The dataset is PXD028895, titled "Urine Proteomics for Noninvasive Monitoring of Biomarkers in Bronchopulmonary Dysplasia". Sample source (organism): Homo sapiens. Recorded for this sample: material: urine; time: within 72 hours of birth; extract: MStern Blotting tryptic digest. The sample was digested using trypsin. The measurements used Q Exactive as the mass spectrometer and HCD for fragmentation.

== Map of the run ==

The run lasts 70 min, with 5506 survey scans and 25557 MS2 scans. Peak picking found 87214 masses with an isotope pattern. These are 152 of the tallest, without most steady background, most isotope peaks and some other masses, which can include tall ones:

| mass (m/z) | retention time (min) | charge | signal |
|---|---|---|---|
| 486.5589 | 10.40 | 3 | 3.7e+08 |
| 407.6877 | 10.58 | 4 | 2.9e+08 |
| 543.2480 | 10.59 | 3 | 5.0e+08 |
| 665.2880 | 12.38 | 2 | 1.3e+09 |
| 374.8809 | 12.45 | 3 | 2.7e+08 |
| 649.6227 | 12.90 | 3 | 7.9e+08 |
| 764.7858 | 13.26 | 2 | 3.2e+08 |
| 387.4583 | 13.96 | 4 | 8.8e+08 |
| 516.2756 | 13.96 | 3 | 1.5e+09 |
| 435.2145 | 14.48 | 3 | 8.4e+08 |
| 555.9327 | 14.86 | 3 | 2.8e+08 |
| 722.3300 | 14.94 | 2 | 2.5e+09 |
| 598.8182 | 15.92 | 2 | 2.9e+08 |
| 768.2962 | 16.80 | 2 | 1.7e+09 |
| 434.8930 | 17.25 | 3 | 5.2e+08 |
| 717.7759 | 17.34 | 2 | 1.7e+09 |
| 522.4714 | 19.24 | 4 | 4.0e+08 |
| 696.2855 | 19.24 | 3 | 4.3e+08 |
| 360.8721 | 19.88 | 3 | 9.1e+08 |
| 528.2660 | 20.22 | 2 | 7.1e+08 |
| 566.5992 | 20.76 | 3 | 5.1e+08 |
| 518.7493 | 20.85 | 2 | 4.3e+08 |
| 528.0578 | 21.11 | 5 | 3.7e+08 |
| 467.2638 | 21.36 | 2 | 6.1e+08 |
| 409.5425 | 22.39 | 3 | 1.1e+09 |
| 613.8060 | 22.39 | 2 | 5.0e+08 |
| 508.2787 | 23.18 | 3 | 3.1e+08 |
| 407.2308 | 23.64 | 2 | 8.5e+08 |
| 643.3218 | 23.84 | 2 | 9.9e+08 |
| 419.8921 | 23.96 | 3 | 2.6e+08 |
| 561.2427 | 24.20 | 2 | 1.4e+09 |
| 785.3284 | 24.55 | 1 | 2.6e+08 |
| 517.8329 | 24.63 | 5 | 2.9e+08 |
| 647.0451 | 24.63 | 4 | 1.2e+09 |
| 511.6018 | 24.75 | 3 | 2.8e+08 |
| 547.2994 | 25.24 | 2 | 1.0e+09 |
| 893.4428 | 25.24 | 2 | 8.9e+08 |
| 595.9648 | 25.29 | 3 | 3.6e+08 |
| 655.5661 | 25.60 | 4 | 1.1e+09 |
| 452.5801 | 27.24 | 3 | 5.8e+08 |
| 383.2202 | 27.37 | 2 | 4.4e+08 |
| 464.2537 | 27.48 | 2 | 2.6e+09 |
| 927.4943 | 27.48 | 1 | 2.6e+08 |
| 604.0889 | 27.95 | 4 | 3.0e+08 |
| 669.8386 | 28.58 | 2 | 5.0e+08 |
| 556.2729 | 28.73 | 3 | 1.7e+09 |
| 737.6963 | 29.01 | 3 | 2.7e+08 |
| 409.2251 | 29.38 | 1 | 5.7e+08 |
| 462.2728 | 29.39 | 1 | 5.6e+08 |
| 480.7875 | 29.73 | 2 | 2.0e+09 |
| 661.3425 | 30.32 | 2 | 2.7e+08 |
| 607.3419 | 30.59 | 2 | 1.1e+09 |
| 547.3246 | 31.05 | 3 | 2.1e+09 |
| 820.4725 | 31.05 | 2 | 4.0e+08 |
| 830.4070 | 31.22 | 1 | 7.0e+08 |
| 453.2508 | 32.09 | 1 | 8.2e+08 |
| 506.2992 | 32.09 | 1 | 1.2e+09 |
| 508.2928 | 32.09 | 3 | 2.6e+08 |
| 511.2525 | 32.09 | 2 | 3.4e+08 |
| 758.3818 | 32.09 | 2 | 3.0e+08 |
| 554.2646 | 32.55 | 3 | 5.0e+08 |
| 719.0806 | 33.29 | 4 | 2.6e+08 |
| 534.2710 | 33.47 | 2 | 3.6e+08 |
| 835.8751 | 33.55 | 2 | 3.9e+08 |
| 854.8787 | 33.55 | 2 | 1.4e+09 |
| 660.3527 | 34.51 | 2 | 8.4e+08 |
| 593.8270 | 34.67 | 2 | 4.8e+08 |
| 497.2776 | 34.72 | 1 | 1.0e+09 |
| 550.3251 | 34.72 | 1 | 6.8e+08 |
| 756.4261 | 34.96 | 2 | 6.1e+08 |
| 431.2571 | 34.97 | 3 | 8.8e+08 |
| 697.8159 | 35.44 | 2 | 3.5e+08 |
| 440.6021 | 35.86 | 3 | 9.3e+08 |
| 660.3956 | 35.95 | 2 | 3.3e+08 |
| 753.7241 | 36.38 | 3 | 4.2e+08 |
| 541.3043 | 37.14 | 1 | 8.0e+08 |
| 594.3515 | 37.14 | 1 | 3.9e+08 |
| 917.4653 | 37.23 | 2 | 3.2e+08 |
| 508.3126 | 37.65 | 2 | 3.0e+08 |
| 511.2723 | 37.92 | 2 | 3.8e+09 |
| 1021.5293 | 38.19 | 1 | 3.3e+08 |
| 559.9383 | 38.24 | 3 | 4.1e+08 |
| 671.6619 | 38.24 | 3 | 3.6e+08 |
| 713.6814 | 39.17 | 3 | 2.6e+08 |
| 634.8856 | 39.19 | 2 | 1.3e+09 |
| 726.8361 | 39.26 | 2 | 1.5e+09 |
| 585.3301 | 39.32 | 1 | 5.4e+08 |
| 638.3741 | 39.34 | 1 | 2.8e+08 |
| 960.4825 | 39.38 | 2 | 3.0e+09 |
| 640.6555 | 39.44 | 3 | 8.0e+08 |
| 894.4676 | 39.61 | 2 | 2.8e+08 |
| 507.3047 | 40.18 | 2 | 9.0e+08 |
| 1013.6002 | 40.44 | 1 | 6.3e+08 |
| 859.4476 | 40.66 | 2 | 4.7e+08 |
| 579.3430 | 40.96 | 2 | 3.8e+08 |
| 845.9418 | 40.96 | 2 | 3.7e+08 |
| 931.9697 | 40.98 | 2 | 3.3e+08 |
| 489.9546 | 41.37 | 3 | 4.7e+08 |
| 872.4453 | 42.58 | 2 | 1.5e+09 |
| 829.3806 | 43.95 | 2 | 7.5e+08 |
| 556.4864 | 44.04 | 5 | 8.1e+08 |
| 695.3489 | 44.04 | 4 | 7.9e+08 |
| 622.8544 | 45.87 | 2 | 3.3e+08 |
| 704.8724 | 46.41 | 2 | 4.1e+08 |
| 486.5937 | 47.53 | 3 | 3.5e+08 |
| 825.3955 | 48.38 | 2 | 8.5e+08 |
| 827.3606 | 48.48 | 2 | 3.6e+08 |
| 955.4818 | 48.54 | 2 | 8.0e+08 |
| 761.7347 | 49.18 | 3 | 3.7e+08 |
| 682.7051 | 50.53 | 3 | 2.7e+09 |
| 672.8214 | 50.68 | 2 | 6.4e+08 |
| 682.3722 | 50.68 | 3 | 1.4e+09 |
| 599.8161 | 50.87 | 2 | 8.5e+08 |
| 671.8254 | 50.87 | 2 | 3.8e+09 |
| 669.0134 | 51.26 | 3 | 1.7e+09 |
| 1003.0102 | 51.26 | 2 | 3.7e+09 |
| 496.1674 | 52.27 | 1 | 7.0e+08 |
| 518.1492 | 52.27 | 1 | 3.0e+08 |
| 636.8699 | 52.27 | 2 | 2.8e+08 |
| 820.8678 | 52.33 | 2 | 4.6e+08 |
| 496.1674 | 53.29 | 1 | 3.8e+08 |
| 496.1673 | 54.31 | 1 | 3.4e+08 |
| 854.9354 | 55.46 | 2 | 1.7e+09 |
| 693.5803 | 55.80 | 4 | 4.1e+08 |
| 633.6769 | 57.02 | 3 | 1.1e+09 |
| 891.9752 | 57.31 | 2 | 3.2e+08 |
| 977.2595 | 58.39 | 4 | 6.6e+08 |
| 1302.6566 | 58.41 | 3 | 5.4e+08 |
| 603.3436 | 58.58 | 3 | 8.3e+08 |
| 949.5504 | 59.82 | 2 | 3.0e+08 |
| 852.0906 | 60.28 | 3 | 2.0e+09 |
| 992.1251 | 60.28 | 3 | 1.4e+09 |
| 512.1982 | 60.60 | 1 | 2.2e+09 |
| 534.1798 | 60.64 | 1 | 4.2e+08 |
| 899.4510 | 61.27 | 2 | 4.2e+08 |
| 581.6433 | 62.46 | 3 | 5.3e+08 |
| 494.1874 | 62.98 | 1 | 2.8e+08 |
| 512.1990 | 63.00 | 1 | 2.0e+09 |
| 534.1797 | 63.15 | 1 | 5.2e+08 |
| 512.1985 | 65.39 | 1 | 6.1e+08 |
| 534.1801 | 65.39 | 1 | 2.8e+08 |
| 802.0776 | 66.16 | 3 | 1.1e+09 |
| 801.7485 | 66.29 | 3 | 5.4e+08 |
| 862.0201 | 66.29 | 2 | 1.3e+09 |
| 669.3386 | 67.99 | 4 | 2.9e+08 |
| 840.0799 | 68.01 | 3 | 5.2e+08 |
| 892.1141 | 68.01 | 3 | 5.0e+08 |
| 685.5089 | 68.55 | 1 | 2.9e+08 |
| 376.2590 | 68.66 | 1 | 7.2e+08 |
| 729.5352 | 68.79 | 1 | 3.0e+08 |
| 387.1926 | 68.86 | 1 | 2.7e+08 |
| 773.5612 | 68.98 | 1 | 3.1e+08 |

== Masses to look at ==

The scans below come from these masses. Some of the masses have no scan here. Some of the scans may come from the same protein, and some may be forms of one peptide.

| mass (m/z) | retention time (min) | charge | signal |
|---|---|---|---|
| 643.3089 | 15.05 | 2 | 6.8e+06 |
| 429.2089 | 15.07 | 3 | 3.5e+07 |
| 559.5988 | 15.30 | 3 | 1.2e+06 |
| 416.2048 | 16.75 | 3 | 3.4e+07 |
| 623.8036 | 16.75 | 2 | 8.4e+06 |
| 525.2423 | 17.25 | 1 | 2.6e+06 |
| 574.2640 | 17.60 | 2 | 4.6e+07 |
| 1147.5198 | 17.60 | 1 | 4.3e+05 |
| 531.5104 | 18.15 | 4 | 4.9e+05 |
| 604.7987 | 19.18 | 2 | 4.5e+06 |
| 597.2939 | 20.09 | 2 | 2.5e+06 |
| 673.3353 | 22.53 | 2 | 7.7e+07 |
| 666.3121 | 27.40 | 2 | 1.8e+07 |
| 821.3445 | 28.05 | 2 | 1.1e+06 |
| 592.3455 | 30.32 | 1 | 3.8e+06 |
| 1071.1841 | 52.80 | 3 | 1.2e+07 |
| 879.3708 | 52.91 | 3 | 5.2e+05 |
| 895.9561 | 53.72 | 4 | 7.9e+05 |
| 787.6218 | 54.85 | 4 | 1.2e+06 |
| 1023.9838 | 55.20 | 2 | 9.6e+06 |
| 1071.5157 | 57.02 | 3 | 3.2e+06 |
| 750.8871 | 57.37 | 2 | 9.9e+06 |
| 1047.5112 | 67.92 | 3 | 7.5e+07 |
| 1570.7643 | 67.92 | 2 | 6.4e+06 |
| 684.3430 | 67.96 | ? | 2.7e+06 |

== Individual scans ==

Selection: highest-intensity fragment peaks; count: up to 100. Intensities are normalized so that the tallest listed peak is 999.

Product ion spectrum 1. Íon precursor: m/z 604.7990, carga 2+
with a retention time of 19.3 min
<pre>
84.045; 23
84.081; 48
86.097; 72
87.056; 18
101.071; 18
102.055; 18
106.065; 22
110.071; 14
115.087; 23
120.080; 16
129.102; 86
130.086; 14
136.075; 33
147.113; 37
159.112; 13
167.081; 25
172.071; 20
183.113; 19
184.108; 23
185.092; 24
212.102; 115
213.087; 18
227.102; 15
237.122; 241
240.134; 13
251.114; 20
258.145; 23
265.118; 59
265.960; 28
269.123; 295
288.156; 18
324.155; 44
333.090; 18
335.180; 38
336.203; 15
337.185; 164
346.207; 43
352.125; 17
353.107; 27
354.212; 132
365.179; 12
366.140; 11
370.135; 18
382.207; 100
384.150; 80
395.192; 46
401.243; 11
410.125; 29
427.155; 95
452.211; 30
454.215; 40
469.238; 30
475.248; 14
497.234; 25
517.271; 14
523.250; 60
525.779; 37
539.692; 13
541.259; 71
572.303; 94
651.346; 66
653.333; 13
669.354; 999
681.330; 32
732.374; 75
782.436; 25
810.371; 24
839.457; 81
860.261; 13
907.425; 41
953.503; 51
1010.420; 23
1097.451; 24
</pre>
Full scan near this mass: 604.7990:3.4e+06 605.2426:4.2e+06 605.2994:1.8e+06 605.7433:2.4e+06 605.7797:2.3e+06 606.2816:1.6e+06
Likeliest peptide: (+43.01)-DPNGLPPEAQK, 0.85; another sequence or form, 0.15
What each peak is: y6+ = 669.354, internal PNG = 269.123, internal PN = 212.102, internal PNGL = 382.207, b4+ = 427.155, y5+ = 572.303, y1-H2O+ = 129.102, y8+ = 839.457, imm. L/I = 86.097, y6-H2O+ = 651.346, internal PPEAQ = 523.250, y9+ = 953.503, imm. K-NH3 = 84.081, internal PPEA = 395.192, internal PPE = 324.155, y3+ = 346.207, y6++ = 335.180, y10++ = 525.779, y1+ = 147.113, b4-NH3+ = 410.125, b3-NH3+ = 353.107, y7+ = 782.436, imm. E-H2O = 84.045, y2-NH3+ = 258.145, internal PN-CO = 184.108, internal NG = 172.071, imm. E = 102.055, b3+ = 370.135, imm. N = 87.056, imm. Q = 101.071, b3-H2O+ = 352.125, internal PE = 227.102, y1-NH3+ = 130.086, y4+ = 475.248, y10-NH3++ = 517.271

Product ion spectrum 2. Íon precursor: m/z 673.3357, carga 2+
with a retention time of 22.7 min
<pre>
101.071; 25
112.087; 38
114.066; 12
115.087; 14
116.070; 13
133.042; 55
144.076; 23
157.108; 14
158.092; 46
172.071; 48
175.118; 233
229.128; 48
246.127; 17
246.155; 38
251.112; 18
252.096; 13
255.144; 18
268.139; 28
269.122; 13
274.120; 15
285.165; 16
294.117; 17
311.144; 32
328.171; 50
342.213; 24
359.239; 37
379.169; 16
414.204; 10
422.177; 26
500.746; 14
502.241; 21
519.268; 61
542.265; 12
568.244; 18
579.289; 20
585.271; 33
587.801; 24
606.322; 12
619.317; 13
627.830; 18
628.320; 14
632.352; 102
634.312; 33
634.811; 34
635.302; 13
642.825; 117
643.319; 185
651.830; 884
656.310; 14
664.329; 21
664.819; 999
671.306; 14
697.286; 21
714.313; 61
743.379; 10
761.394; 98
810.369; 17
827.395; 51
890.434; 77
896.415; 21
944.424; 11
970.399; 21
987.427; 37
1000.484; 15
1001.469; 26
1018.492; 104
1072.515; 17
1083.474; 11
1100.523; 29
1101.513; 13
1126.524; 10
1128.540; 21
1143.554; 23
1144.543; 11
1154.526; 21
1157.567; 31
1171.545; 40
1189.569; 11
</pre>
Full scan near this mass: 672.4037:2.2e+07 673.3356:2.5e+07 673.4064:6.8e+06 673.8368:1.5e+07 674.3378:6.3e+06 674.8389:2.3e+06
Likeliest peptide: (+43.01)-QRQEELC(+57.02)LAR, 0.80; another sequence or form, 0.20
What each peak is: prec-NH3++ = 664.819, y1+ = 175.118, y8+ = 1018.492, y5+ = 632.352, y6+ = 761.394, y7+ = 890.434, y4+ = 519.268, b5+ = 714.313, imm. C(cam) = 133.042, b6+ = 827.395, b2+ = 328.171, b1+ = 172.071, y2-NH3+ = 229.128, y1-NH3+ = 158.092, b9+ = 1171.545, y2+ = 246.155, imm. R-NH3 = 112.087, b7+ = 987.427, y3+ = 359.239, b4+ = 585.271, b2-NH3+ = 311.144, y9-NH3+ = 1157.567, y8-NH3+ = 1001.469, imm. Q = 101.071, y3-NH3+ = 342.213, y9++ = 587.801, a9+ = 1143.554, a1+ = 144.076, prec-H2O++ = 664.329, b9-NH3+ = 1154.526, b7-NH3+ = 970.399, y4-NH3+ = 502.241, b5-NH3+ = 697.286, y9-NH3++ = 579.289, b4-NH3+ = 568.244, internal LC(+57.02)-CO = 246.127, b6-NH3+ = 810.369, internal RQ = 285.165, y8-H2O+ = 1000.484, internal LC(+57.02) = 274.120, y1-H2O+ = 157.108, y8-H2O++ = 500.746, b8-NH3+ = 1083.474, y6-H2O+ = 743.379, b6++ = 414.204

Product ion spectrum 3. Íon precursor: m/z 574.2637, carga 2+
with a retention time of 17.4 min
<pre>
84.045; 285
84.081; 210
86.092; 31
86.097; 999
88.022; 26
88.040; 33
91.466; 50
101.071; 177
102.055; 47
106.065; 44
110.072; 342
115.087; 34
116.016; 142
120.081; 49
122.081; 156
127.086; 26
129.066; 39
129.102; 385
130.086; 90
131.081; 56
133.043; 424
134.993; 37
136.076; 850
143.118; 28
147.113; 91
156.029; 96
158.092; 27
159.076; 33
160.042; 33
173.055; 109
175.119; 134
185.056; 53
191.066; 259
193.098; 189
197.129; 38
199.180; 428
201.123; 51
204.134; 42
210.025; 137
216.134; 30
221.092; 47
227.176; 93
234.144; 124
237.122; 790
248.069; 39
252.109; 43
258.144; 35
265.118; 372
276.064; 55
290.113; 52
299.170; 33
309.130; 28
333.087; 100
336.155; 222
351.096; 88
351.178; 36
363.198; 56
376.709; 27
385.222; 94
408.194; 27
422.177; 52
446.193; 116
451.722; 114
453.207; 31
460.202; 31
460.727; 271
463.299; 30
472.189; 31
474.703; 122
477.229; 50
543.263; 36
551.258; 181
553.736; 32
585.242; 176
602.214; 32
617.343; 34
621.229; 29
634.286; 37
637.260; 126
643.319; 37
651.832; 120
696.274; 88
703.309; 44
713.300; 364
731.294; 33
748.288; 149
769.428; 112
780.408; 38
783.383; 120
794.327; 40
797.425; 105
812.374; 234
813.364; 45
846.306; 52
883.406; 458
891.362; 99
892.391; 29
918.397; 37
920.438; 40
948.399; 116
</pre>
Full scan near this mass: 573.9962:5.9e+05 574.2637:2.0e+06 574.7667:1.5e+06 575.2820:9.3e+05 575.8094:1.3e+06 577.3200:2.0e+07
Likeliest peptide: TYAVQYSC(+57.02)R, 0.99
What each peak is: imm. Y = 136.076, a2+ = 237.122, y7+ = 883.406, imm. C(cam) = 133.043, b2+ = 265.118, y5+ = 713.300, imm. Q-NH3 = 84.045, y6+ = 812.374, b3+ = 336.155, imm. Q = 101.071, y4+ = 585.242, y1+ = 175.119, y5-NH3+ = 696.274, y3+ = 422.177, b7+ = 813.364, internal AVQ = 299.170, y1-NH3+ = 158.092

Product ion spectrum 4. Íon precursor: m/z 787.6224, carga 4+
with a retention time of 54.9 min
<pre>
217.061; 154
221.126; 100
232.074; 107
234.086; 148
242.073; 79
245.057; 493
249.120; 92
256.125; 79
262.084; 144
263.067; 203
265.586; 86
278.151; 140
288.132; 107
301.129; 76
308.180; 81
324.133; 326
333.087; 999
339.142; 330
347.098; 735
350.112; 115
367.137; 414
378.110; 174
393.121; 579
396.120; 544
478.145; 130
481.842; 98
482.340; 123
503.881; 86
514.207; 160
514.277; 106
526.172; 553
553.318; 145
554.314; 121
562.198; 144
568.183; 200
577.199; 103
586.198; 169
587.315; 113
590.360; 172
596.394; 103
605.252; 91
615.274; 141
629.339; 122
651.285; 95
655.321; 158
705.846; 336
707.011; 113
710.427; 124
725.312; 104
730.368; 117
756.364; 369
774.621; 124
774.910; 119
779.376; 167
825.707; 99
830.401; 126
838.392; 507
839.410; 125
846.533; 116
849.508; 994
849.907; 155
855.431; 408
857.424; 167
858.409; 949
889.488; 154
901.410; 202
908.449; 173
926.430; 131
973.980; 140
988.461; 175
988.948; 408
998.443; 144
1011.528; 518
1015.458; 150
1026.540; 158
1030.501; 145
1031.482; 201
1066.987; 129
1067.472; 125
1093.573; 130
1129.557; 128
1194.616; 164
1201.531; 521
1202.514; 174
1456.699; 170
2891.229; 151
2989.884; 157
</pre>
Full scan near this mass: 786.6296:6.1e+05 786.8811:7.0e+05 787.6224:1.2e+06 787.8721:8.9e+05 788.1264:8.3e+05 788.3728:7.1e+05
Likeliest peptide: LLNNWDVC(+57.02)ADMVGTFTDTEDPAKFKMK selected as M+1, 0.99
What each peak is: y7+ = 849.508, y15++ = 858.409, internal C(+57.02)AD = 347.098, b10+ = 1201.531, b7-NH3+ = 838.392, b7+ = 855.431, b6+ = 756.364, y12++ = 705.846, y13++ = 779.376, y10+ = 1194.616, y11++ = 655.321, y15-NH3++ = 849.907, b8+ = 1015.458, y4+ = 553.318, b8-NH3+ = 998.443, y2+ = 278.151, y9+ = 1093.573

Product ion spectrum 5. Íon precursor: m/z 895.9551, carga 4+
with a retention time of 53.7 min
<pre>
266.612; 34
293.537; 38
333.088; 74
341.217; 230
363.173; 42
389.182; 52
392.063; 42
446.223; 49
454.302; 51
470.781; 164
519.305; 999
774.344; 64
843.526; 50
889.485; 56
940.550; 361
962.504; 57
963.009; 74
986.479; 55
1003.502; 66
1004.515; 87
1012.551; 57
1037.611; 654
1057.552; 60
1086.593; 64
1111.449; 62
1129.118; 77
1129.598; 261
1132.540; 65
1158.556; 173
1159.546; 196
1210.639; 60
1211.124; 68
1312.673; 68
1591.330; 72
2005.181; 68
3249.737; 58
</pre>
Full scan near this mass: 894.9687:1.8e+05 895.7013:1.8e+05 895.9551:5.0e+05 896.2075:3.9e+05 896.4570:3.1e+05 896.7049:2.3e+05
Likeliest peptide: LLNLDGTC(+57.02)ADSYSFVFSRDPN(+0.98)GLPPEAQKIVR, 0.90
What each peak is: y9++ = 519.305, y9+ = 1037.611, y8+ = 940.550, y20++ = 1129.598, b3+ = 341.217, y8++ = 470.781, y17++ = 963.009, y21++ = 1211.124, y18++ = 1012.551, y16++ = 889.485, b4+ = 454.302

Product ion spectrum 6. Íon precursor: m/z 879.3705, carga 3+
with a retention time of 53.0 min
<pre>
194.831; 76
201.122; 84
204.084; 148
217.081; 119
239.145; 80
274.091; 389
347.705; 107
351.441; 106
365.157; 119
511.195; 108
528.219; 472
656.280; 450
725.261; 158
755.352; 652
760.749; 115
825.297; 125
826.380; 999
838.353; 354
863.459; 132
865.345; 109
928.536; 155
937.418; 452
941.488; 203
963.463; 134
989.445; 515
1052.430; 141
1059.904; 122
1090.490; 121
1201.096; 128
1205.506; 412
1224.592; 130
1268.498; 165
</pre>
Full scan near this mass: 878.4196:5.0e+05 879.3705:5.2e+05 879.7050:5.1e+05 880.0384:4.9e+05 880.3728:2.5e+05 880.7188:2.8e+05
Likeliest peptide: GNDDHWIVDTDYDTYAVQYSCR, 0.99
What each peak is: y7+ = 826.380, y6+ = 755.352, y8+ = 989.445, y4+ = 528.219, b8+ = 937.418, y5+ = 656.280, y10+ = 1205.506, b7+ = 838.353, b11+ = 1268.498, b6+ = 725.261, b9+ = 1052.430, y9+ = 1090.490, internal DT = 217.081, y3+ = 365.157, y4-NH3+ = 511.195

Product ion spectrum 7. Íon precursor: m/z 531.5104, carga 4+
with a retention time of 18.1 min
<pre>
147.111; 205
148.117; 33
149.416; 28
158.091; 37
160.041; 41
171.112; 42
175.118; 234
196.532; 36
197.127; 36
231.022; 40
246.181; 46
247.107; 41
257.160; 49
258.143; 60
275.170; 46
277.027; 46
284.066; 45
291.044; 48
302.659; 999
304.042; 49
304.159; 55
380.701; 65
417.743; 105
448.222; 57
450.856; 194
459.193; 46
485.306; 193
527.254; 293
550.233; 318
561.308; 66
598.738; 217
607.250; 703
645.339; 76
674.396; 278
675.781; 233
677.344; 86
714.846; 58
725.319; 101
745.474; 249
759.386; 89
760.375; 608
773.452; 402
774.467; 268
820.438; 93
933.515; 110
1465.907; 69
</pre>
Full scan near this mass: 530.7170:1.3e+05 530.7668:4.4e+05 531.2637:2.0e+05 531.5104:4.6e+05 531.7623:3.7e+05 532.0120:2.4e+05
Likeliest peptide: QYRLIVHNGYC(+57.02)DGRSER, 0.99
What each peak is: y5++ = 302.659, y10++ = 607.250, b6+ = 773.452, y9++ = 550.233, prec-NH3++++ = 527.254, b5+ = 674.396, y1+ = 175.118, y11++ = 675.781, y10-NH3++ = 598.738, y11+++ = 450.856, y12++ = 725.319, b4+ = 561.308, b3+ = 448.222, y2+ = 304.159, y1-NH3+ = 158.091

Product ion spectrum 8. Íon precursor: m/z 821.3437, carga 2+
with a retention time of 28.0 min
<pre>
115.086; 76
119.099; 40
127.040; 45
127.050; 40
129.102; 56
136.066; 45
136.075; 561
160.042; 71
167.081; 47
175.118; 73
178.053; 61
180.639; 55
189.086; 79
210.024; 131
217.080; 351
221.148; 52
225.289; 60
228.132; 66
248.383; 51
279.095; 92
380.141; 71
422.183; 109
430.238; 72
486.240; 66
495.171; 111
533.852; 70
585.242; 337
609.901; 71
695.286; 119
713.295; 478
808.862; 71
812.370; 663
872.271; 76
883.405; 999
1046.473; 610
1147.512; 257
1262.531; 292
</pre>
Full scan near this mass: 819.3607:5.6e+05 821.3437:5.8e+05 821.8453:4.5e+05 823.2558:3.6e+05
Relative to scan 3, this peptide measures about 494.16 Da heavier. The peaks in common include that scan's y1+, y3+, y4+, y5+, y6+ and y7+.
Likeliest peptide: TDYDTYAVQYSC(+57.02)R, 0.99
What each peak is: y7+ = 883.405, y6+ = 812.370, y8+ = 1046.473, imm. Y = 136.075, y5+ = 713.295, b2+ = 217.080, y4+ = 585.242, y10+ = 1262.531, y9+ = 1147.512, y5-H2O+ = 695.286, b4+ = 495.171, y3+ = 422.183, internal DY = 279.095, a2+ = 189.086, y1+ = 175.118, b3+ = 380.141, internal VQ = 228.132

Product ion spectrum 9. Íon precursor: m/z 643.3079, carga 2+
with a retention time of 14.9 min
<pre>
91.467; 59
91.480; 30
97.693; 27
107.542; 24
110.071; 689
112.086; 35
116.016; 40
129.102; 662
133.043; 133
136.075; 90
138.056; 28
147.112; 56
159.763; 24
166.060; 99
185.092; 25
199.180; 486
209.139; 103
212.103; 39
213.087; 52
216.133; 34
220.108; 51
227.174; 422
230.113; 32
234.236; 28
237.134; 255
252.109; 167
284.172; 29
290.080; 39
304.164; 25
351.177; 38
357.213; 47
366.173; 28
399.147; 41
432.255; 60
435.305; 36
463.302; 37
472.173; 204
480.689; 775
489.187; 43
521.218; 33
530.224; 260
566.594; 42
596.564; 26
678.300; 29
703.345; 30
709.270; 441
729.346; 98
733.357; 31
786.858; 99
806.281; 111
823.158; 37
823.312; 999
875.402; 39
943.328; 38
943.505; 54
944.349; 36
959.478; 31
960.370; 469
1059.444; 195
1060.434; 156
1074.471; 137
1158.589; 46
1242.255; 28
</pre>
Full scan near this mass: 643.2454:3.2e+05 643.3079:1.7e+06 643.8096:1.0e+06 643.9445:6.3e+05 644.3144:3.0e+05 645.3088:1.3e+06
Likeliest peptide: LIVHNGYC(+57.02)D(-18.01)GR, 0.85; another sequence or form, 0.15
What each peak is: y7+ = 823.312, y8++ = 480.689, imm. H = 110.071, a2+ = 199.180, y8+ = 960.370, y6+ = 709.270, b2+ = 227.174, y9++ = 530.224, internal VH = 237.134, y8-NH3++ = 472.173, y9+ = 1059.444, internal HN = 252.109, imm. C(cam) = 133.043, y7-NH3+ = 806.281, internal VH-CO = 209.139, imm. Y = 136.075, y4+ = 489.187, internal VHN = 351.177, b4+ = 463.302, a4+ = 435.305, imm. R-NH3 = 112.086, y9-H2O++ = 521.218

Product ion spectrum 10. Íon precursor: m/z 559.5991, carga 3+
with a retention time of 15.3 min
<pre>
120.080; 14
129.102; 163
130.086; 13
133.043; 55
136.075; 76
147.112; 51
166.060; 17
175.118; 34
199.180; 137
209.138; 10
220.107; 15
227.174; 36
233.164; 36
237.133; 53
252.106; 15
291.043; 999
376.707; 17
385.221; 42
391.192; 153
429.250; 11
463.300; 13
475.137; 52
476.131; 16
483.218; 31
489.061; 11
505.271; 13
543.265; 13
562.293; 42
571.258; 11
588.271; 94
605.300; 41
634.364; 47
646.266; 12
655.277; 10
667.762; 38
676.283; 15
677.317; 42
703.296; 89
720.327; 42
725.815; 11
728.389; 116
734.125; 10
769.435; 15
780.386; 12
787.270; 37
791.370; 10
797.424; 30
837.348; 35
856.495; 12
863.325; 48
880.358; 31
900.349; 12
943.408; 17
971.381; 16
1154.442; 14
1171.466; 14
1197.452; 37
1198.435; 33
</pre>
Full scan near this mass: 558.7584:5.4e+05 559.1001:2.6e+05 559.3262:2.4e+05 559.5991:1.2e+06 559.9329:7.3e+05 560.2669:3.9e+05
Relative to scan 9, this peptide measures about 391.17 Da heavier. Shared peaks include that scan's b2+ and b4+. Shifted by that mass, divided by the ion's charge: scan 9's y4+ to 880.358 (y7+ here), y8++ to 676.283 (y11++ here), y9++ to 725.815 (y12++ here).
Likeliest peptide: LIVHNGYC(+57.02)DGR(+0.98)SER, 0.90
What each peak is: y3+ = 391.192, a2+ = 199.180, y5-NH3+ = 588.271, y6-NH3+ = 703.296, imm. Y = 136.075, imm. C(cam) = 133.043, y7-NH3+ = 863.325, b6+ = 634.364, y6+ = 720.327, y5+ = 605.300, y11-NH3++ = 667.762, y10-NH3+ = 1197.452, b2+ = 227.174, y1+ = 175.118, y7+ = 880.358, b7+ = 797.424, a7+ = 769.435, y11++ = 676.283, b4+ = 463.300, y12++ = 725.815

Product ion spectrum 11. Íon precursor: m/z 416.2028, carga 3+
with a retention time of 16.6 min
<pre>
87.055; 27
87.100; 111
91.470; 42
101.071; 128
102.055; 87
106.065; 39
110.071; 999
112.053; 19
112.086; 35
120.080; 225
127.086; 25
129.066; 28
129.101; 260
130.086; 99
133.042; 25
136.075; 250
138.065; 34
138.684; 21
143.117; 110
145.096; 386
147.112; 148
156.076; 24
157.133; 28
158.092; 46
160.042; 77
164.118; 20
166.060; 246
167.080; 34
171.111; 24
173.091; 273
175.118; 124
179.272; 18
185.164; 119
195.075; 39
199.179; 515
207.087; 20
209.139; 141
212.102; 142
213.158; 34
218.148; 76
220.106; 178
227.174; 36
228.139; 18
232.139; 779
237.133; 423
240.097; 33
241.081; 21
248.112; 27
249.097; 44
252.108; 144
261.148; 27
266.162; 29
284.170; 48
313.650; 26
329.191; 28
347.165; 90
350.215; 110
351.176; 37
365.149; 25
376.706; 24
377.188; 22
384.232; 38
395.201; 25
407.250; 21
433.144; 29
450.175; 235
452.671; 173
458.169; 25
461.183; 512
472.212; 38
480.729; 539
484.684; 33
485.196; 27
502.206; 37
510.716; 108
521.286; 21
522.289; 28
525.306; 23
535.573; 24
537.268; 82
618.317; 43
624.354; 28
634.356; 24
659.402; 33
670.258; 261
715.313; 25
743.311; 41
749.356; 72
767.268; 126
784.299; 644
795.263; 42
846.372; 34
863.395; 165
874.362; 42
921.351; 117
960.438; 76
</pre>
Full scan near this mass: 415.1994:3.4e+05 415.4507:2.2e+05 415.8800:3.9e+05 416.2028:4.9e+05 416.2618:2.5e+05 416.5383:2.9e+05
Relative to scan 9, the neutral mass is about 39.01 Da lighter. The peaks in common include scan 9's b2+. Moved by the same mass, divided by the ion's charge: scan 9's y4+ to 450.175, y6+ to 670.258, y7+ to 784.299, y8+ to 921.351, y8++ to 461.183.
Likeliest peptide: LIVHNGYCDGR, 0.99
What each peak is: imm. H = 110.071, y2+ = 232.139, y7+ = 784.299, a2+ = 199.179, y8++ = 461.183, internal VH = 237.133, y6+ = 670.258, imm. Y = 136.075, y4+ = 450.175, y8-NH3++ = 452.671, internal HN = 252.108, internal VH-CO = 209.139, y7-NH3+ = 767.268, y1+ = 175.118, internal IV-CO = 185.164, y8+ = 921.351, internal IVH = 350.215, y9++ = 510.716, y3+ = 347.165, y1-NH3+ = 158.092, internal VHN = 351.176, y9-NH3++ = 502.206, b2+ = 227.174, imm. R-NH3 = 112.086, internal IV = 213.158, y4-NH3+ = 433.144, imm. N = 87.055

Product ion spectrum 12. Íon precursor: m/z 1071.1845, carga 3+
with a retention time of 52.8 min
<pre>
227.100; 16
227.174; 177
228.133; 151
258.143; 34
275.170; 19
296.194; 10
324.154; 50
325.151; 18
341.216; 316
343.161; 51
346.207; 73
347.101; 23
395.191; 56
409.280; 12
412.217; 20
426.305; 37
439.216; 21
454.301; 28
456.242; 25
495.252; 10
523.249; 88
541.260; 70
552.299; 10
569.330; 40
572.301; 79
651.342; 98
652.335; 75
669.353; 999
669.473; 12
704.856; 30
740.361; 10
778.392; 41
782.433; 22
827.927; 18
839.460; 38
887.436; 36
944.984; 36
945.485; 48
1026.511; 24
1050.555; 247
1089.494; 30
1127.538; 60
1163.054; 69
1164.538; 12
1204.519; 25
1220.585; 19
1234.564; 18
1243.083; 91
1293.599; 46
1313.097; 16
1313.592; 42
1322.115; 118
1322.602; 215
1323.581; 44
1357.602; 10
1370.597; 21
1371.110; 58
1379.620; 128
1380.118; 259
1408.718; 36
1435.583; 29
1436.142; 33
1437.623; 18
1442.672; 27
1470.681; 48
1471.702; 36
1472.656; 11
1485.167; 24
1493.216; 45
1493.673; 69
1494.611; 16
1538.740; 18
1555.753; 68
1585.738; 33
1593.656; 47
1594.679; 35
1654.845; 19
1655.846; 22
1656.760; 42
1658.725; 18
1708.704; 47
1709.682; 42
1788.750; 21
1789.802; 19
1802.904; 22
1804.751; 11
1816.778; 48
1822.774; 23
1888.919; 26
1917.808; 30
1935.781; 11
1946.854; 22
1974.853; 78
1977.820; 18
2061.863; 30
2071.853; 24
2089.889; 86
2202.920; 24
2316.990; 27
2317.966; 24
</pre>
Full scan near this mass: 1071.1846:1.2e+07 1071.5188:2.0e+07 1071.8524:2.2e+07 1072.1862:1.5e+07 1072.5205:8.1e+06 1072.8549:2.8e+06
Relative to scan 5, the neutral mass is about 369.26 Da lighter. The peaks in common include that scan's b3+ and b4+. Shifted by that mass, divided by the ion's charge: that scan's y16++ to 704.856 (y13++ here), y17++ to 778.392 (y14++ here), y18++ to 827.927 (y15++ here), y20++ to 944.984 (y17++ here), y21++ to 1026.511 (y18++ here).
Likeliest peptide: LLNLDGTC(+57.02)ADSYSFVFSRDPNGLPPEAQK, 0.99
What each peak is: y6+ = 669.353, b3+ = 341.216, y25++ isotope = 1380.118, y10+ = 1050.555, b2+ = 227.174, internal LN = 228.133, y25++ = 1379.620, y24++ = 1322.115, y6-H2O+ = 651.342, y22++ = 1243.083, internal PPEAQ = 523.249, y5+ = 572.301, y6-NH3+ = 652.335, y3+ = 346.207, y21++ = 1163.054, y20++ = 1127.538, y25-NH3++ = 1371.110, internal PPEA = 395.191, internal NLD = 343.161, internal PPE = 324.154, y17++ isotope = 945.485, y23++ = 1293.599, b12+ = 1323.581, y24-NH3++ = 1313.592, b15+ = 1656.760, y14++ = 778.392, b5+ = 569.330, y8+ = 839.460, a4+ = 426.305, b8+ = 887.436, y13+ = 1408.718, y17++ = 944.984, y2-NH3+ = 258.143, y26++ = 1436.142, y13++ = 704.856, b4+ = 454.301, internal LNLD = 456.242, y18++ = 1026.511, internal C(+57.02)AD = 347.101, y15+ isotope = 1655.846, y7+ = 782.433, y25-H2O++ = 1370.597, y15+ = 1654.845, y2+ = 275.170, y14-NH3+ = 1538.740, y15++ = 827.927, y22-NH3++ = 1234.564, internal PE = 227.100, y24-H2O++ = 1313.097, b5-NH3+ = 552.299

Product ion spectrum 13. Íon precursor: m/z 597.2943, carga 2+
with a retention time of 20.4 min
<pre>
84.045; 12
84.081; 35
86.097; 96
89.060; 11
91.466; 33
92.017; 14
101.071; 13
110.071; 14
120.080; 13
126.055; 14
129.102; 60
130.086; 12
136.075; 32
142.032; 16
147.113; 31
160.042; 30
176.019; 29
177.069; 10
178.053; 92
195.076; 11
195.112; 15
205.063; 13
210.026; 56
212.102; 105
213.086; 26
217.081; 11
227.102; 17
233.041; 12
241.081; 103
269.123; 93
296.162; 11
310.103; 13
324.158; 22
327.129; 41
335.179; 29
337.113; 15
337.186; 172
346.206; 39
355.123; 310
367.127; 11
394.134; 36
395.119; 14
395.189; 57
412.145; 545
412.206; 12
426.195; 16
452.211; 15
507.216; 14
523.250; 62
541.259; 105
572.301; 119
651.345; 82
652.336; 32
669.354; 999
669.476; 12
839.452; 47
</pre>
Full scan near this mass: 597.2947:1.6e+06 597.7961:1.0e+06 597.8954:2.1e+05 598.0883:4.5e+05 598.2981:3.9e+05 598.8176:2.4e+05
Compared with scan 1, the neutral mass is about 15.01 Da lighter. Recurring here: scan 1's y1+, y3+, y5+, y6+, y6++ and y8+. Moved by the same mass: that scan's b3+ to 355.123, b4+ to 412.145.
Likeliest peptide: (+27.99)-DPNGLPPEAQK, 0.85; another sequence or form, 0.15
What each peak is: y6+ = 669.354, b4+ = 412.145, b3+ = 355.123, y5+ = 572.301, internal PN = 212.102, b2+ = 241.081, imm. L/I = 86.097, internal PNG = 269.123, y6-H2O+ = 651.345, internal PPEAQ = 523.250, y1-H2O+ = 129.102, internal PPEA = 395.189, y8+ = 839.452, a3+ = 327.129, y3+ = 346.206, b4-H2O+ = 394.134, imm. K-NH3 = 84.081, y1+ = 147.113, y6++ = 335.179, a2+ = 213.086, internal PE = 227.102, internal PEAQ = 426.195, b3-H2O+ = 337.113, internal PP = 195.112, b5-H2O+ = 507.216, b4-NH3+ = 395.119, imm. Q = 101.071, imm. E-H2O = 84.045, y1-NH3+ = 130.086

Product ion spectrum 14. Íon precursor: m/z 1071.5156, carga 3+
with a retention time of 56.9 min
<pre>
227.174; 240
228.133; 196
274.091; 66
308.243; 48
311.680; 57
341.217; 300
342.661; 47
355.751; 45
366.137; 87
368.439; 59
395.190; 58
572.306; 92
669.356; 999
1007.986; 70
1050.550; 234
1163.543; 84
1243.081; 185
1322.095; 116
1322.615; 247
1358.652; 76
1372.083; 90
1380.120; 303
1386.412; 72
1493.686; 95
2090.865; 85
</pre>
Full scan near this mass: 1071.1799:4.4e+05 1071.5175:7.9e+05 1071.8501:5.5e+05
Likeliest peptide: LLNLDGTC(+57.02)ADSYSFVFSRDPNGLPPEAQK selected as M+1, 0.20; LLNLDGTC(+57.02)ADSYSFVFSRDPN(+0.98)GLPPEAQK, 0.15; another sequence or form, 0.65
What each peak is under the best match: y6+ = 669.356, b3+ = 341.217, b2+ = 227.174, y10+ = 1050.550, internal LN = 228.133, y22++ = 1243.081, y24++ = 1322.095, y5+ = 572.306, internal PPEA = 395.190

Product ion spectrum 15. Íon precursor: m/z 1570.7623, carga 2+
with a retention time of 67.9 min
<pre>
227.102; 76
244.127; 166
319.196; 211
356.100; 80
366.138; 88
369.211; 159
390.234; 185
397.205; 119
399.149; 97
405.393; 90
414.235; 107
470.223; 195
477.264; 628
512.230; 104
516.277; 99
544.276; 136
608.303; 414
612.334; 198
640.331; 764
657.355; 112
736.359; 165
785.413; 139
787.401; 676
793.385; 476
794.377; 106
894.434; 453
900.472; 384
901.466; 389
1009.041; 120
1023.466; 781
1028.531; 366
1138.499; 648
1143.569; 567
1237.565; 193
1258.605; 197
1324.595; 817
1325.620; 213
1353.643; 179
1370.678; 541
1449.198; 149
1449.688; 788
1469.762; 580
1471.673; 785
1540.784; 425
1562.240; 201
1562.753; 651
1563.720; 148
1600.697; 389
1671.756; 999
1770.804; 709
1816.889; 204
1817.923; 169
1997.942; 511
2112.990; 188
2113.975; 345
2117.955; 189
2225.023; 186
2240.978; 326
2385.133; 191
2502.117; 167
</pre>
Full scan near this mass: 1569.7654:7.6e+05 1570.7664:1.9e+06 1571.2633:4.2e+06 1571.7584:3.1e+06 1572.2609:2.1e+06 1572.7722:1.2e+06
Likeliest peptide: KDPEGLFLQDNIVAEFSVDETGQMSATAK, 0.99
What each peak is: y16+ = 1671.756, y13+ = 1324.595, y14+ = 1471.673, y10+ = 1023.466, b6+ = 640.331, y17+ = 1770.804, b7+ = 787.401, prec-NH3++ isotope = 1562.753, y11+ = 1138.499, y5+ = 477.264, b13+ = 1469.762, b10+ = 1143.569, b12+ = 1370.678, y19+ = 1997.942, y8+ = 793.385, y9+ = 894.434, b14+ = 1540.784, y6+ = 608.303, y15+ = 1600.697, b8+ = 900.472, b9+ = 1028.531, y3+ = 319.196, b16+ = 1816.889, prec-NH3++ = 1562.240, a6+ = 612.334, b23-NH3++ = 1258.605, b4+ = 470.223, y12+ = 1237.565, y20+ = 2112.990, y4+ = 390.234, b12-NH3+ = 1353.643, b2+ = 244.127, y7+ = 736.359, y27++ = 1449.198, internal PEGLF = 544.276, internal PEGL = 397.205, internal PEGLFL = 657.355, internal DPEG = 399.149, b2-NH3+ = 227.102

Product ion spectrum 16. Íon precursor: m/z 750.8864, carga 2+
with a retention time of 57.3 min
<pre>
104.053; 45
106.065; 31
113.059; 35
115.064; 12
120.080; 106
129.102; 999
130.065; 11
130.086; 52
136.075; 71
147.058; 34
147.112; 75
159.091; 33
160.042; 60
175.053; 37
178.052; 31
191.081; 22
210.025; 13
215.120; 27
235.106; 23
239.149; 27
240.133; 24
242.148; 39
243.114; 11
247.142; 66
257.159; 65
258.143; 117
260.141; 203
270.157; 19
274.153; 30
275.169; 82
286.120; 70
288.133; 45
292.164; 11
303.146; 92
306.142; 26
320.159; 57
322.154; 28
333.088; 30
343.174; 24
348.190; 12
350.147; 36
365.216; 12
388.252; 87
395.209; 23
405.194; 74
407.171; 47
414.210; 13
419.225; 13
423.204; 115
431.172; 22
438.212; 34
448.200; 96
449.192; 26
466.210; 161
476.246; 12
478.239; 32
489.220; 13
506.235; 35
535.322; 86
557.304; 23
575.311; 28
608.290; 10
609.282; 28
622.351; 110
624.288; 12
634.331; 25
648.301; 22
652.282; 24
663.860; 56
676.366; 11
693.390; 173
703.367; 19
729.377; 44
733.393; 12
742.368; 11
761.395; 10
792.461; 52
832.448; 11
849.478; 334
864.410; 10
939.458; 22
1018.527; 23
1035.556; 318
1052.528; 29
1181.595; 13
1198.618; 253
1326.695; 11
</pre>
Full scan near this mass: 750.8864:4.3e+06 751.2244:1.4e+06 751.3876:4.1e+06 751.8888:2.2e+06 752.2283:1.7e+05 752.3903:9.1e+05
Likeliest peptide: (+43.01)-MKYWGVASFLQK, 0.90
What each peak is: y1-H2O+ = 129.102, y8+ = 849.478, y9+ = 1035.556, y10+ = 1198.618, y6+ = 693.390, b3+ = 466.210, y2-NH3+ = 258.143, y5+ = 622.351, imm. F = 120.080, b3-H2O+ = 448.200, b2+ = 303.146, y3+ = 388.252, y4+ = 535.322, y2+ = 275.169, y1+ = 147.112, imm. Y = 136.075, b2-NH3+ = 286.120, y2-H2O+ = 257.159, y11++ = 663.860, y7+ = 792.461, y1-NH3+ = 130.086, internal YWG = 407.171, imm. M = 104.053, internal ASF-H2O = 288.133, internal LQ = 242.148, b1+ = 175.053, internal YW = 350.147, internal YWGV = 506.235, a3+ = 438.212, a1+ = 147.058, imm. W = 159.091, internal KYW = 478.239, internal YW-CO = 322.154, internal ASF = 306.142, b4+ = 652.282, internal WGV = 343.174, internal SF = 235.106, y9-NH3+ = 1018.527, internal WGVA = 414.210, y10-NH3+ = 1181.595, internal ASFL = 419.225, a4+ = 624.288, internal SFLQ = 476.246, internal SFL = 348.190, y8-NH3+ = 832.448, internal KY = 292.164, y6-NH3+ = 676.366, prec-NH3++ = 742.368

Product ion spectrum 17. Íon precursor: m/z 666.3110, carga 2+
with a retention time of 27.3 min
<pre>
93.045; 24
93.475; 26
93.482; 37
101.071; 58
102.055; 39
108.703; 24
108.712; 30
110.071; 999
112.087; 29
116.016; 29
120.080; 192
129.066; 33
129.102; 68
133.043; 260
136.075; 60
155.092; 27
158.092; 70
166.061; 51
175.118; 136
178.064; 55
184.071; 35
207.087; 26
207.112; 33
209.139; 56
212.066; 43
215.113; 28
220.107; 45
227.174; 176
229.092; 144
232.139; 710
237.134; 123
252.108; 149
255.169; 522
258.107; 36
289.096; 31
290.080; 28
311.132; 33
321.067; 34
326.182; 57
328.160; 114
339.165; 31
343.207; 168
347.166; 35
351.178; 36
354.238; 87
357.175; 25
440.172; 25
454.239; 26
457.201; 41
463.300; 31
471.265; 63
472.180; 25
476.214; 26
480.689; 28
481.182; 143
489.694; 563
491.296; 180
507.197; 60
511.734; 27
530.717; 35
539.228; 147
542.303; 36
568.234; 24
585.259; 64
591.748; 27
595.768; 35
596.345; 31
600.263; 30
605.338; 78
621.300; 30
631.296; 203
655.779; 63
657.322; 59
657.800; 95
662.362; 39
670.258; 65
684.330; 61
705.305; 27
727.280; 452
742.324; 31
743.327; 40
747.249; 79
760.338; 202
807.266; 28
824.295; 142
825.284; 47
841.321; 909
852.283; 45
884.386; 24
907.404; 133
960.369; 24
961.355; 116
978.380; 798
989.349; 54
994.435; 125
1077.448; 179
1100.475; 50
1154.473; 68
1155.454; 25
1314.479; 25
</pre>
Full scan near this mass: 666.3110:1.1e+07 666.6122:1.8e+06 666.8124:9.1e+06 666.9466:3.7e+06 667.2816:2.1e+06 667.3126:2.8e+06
Relative to scan 11, this peptide measures about 85.02 Da heavier. Shared peaks include that scan's y1+, y2+ and y3+.
Likeliest peptide: (+27.99)-LIVHNGYC(+57.02)DGR, 0.90
What each peak is: imm. H = 110.071, y7+ = 841.321, y8+ = 978.380, y2+ = 232.139, y8++ = 489.694, b2+ = 255.169, y6+ = 727.280, imm. C(cam) = 133.043, b4+ = 491.296, y9+ = 1077.448, a2+ = 227.174, internal HN = 252.108, y9++ = 539.228, y8-NH3++ = 481.182, y7-NH3+ = 824.295, y1+ = 175.118, internal VH = 237.134, y8-NH3+ = 961.355, prec-NH3++ = 657.800, b3+ = 354.238, b5+ = 605.338, y1-NH3+ = 158.092, y5+ = 670.258, imm. Y = 136.075, y4+ = 507.197, internal VH-CO = 209.139, b9+ = 1100.475, b6+ = 662.362, internal VHN = 351.178, y9-NH3++ = 530.717, y3+ = 347.166, y10++ = 595.768, a4+ = 463.300, imm. R-NH3 = 112.087, y8-H2O++ = 480.689, y2-NH3+ = 215.113, y8-H2O+ = 960.369

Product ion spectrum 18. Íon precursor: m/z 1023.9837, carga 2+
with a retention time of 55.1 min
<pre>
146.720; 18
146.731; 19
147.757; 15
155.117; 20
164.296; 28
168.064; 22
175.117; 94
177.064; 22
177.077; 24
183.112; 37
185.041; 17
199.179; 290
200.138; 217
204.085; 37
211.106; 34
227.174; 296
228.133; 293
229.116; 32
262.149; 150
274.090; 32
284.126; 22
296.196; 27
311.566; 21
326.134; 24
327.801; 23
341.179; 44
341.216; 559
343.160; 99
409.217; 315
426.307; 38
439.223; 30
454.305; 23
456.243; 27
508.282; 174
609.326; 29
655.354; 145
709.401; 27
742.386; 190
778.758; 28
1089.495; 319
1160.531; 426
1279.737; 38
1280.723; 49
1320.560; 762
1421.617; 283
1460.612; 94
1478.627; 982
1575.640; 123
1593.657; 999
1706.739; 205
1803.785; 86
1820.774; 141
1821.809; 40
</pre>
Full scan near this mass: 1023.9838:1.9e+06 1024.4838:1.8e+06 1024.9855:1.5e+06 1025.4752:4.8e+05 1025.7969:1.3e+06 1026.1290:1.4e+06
Compared with scan 12, this peptide measures about 1164.58 Da lighter. Shared peaks include that scan's b2+, b3+ and b4+.
Likeliest peptide: LLNLDGTC(+57.02)AD(-18.01)SYSFVFSR, 0.80; LLNLDGTC(+57.02)ADS(-18.01)YSFVFSR, 0.05
These differ only in where the modification sits.
What each peak is under the best match: y14+ = 1593.657, y13+ = 1478.627, y11+ = 1320.560, b3+ = 341.216, y10+ = 1160.531, y9+ = 1089.495, y3+ = 409.217, b2+ = 227.174, internal LN = 228.133, a2+ = 199.179, y12+ = 1421.617, internal LN-CO = 200.138, y15+ = 1706.739, y6+ = 742.386, y4+ = 508.282, y2+ = 262.149, y5+ = 655.354, y16+ = 1820.774, y14-H2O+ = 1575.640, internal NLD = 343.160, y1+ = 175.117, y13-H2O+ = 1460.612, a4+ = 426.307, internal LD = 229.116, b6-NH3+ = 609.326, internal LNLD = 456.243, b4+ = 454.305

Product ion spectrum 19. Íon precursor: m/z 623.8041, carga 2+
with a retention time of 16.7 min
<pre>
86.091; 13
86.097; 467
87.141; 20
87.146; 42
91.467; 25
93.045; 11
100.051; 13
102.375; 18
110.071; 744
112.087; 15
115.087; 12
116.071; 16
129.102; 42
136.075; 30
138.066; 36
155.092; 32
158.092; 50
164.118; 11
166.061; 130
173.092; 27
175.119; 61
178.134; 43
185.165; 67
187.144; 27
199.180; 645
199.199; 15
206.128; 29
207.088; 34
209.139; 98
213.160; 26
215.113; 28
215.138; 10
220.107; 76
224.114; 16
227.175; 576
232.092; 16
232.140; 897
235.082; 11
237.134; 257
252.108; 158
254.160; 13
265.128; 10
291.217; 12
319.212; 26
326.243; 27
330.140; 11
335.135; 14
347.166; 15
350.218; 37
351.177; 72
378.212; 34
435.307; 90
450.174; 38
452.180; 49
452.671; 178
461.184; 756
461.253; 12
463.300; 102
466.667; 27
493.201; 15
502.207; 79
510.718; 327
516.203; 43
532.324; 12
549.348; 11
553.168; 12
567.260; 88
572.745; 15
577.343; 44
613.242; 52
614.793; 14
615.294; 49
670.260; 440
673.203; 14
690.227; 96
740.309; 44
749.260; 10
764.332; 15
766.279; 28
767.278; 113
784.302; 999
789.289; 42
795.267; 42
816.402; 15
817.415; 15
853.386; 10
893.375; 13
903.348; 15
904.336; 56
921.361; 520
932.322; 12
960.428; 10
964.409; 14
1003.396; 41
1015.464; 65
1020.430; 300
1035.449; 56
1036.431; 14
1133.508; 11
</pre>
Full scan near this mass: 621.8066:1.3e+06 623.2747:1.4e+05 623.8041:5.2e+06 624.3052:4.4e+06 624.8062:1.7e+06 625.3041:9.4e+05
The same neutral mass as scan 11, at another charge and at about the same time. Recurring here: that scan's y2+, y3+, y4+, y6+, y7+, y8+, y8++ and y9++.
Likeliest peptide: LIVHNGYCDGR, 0.99
What each peak is: y7+ = 784.302, y2+ = 232.140, y8++ = 461.184, imm. H = 110.071, a2+ = 199.180, b2+ = 227.175, y8+ = 921.361, imm. L/I = 86.097, y6+ = 670.260, y9++ = 510.718, y9+ = 1020.430, internal VH = 237.134, y8-NH3++ = 452.671, internal HN = 252.108, y7-NH3+ = 767.278, b4+ = 463.300, internal VH-CO = 209.139, a4+ = 435.307, y10++ = 567.260, y9-NH3++ = 502.207, internal VHN = 351.177, internal IV-CO = 185.165, b9+ = 1015.464, y1+ = 175.119, y8-NH3+ = 904.336, y5+ = 613.242, y1-NH3+ = 158.092, y8-H2O++ = 452.180, prec-NH3++ = 615.294, b5+ = 577.343, y9-NH3+ = 1003.396, y4+ = 450.174, internal IVH = 350.218, imm. Y = 136.075, y2-NH3+ = 215.113, b3+ = 326.243, internal IV = 213.160, internal HN-CO = 224.114, imm. R-NH3 = 112.087, y8-H2O+ = 903.348, y3+ = 347.166, prec-H2O++ = 614.793, internal NGY = 335.135, y3-NH3+ = 330.140, a5+ = 549.348, y10+ = 1133.508

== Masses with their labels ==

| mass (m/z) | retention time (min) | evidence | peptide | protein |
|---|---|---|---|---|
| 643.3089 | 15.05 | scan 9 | LIVHNGYC(+57.02)D(-18.01)GR | RBP4 |
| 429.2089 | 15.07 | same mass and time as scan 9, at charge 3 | LIVHNGYC(+57.02)D(-18.01)GR | RBP4 |
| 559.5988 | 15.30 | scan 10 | LIVHNGYC(+57.02)DGR(+0.98)SER | RBP4 |
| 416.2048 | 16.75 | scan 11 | LIVHNGYCDGR | RBP4 |
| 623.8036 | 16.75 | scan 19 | LIVHNGYCDGR | RBP4 |
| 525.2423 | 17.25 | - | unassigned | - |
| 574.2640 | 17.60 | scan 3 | TYAVQYSC(+57.02)R | RBP4 |
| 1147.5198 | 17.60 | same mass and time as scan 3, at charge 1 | TYAVQYSC(+57.02)R | RBP4 |
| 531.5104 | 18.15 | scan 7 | QYRLIVHNGYC(+57.02)DGRSER | RBP4 |
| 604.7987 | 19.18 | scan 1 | (+43.01)-DPNGLPPEAQK | RBP4 |
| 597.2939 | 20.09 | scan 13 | (+27.99)-DPNGLPPEAQK | RBP4 |
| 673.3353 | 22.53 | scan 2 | (+43.01)-QRQEELC(+57.02)LAR (uncertain) | RBP4, if the peptide is right |
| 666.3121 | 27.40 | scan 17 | (+27.99)-LIVHNGYC(+57.02)DGR | RBP4 |
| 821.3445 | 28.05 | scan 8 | TDYDTYAVQYSC(+57.02)R | RBP4 |
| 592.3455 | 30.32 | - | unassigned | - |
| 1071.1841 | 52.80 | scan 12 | LLNLDGTC(+57.02)ADSYSFVFSRDPNGLPPEAQK | RBP4 |
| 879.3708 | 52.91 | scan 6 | GNDDHWIVDTDYDTYAVQYSCR | RBP4 |
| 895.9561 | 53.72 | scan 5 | LLNLDGTC(+57.02)ADSYSFVFSRDPN(+0.98)GLPPEAQKIVR | RBP4 |
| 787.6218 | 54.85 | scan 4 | LLNNWDVC(+57.02)ADMVGTFTDTEDPAKFKMK selected as M+1 | RBP4 |
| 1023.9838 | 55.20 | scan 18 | LLNLDGTC(+57.02)AD(-18.01)SYSFVFSR (site uncertain) | RBP4 |
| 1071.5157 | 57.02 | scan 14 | LLNLDGTC(+57.02)ADSYSFVFSRDPNGLPPEAQK selected as M+1 (only a guess) | RBP4, if the peptide is right |
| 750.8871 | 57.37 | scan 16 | (+43.01)-MKYWGVASFLQK | RBP4 |
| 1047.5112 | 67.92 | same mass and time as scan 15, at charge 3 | KDPEGLFLQDNIVAEFSVDETGQMSATAK | RBP4 |
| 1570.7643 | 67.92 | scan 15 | KDPEGLFLQDNIVAEFSVDETGQMSATAK | RBP4 |
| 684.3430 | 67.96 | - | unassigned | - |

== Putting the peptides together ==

- Scans 1, 3, 4, 5, 6, 7, 8, 9, 10, 11, 12, 13, 15, 16, 17, 18 and 19: 13 peptides of Retinol-binding protein 4 (RBP4, P02753). These scans cover residues 48-76, 81-171 and 182-198 of its 201 residues. Scans 2 and 14 may belong here too.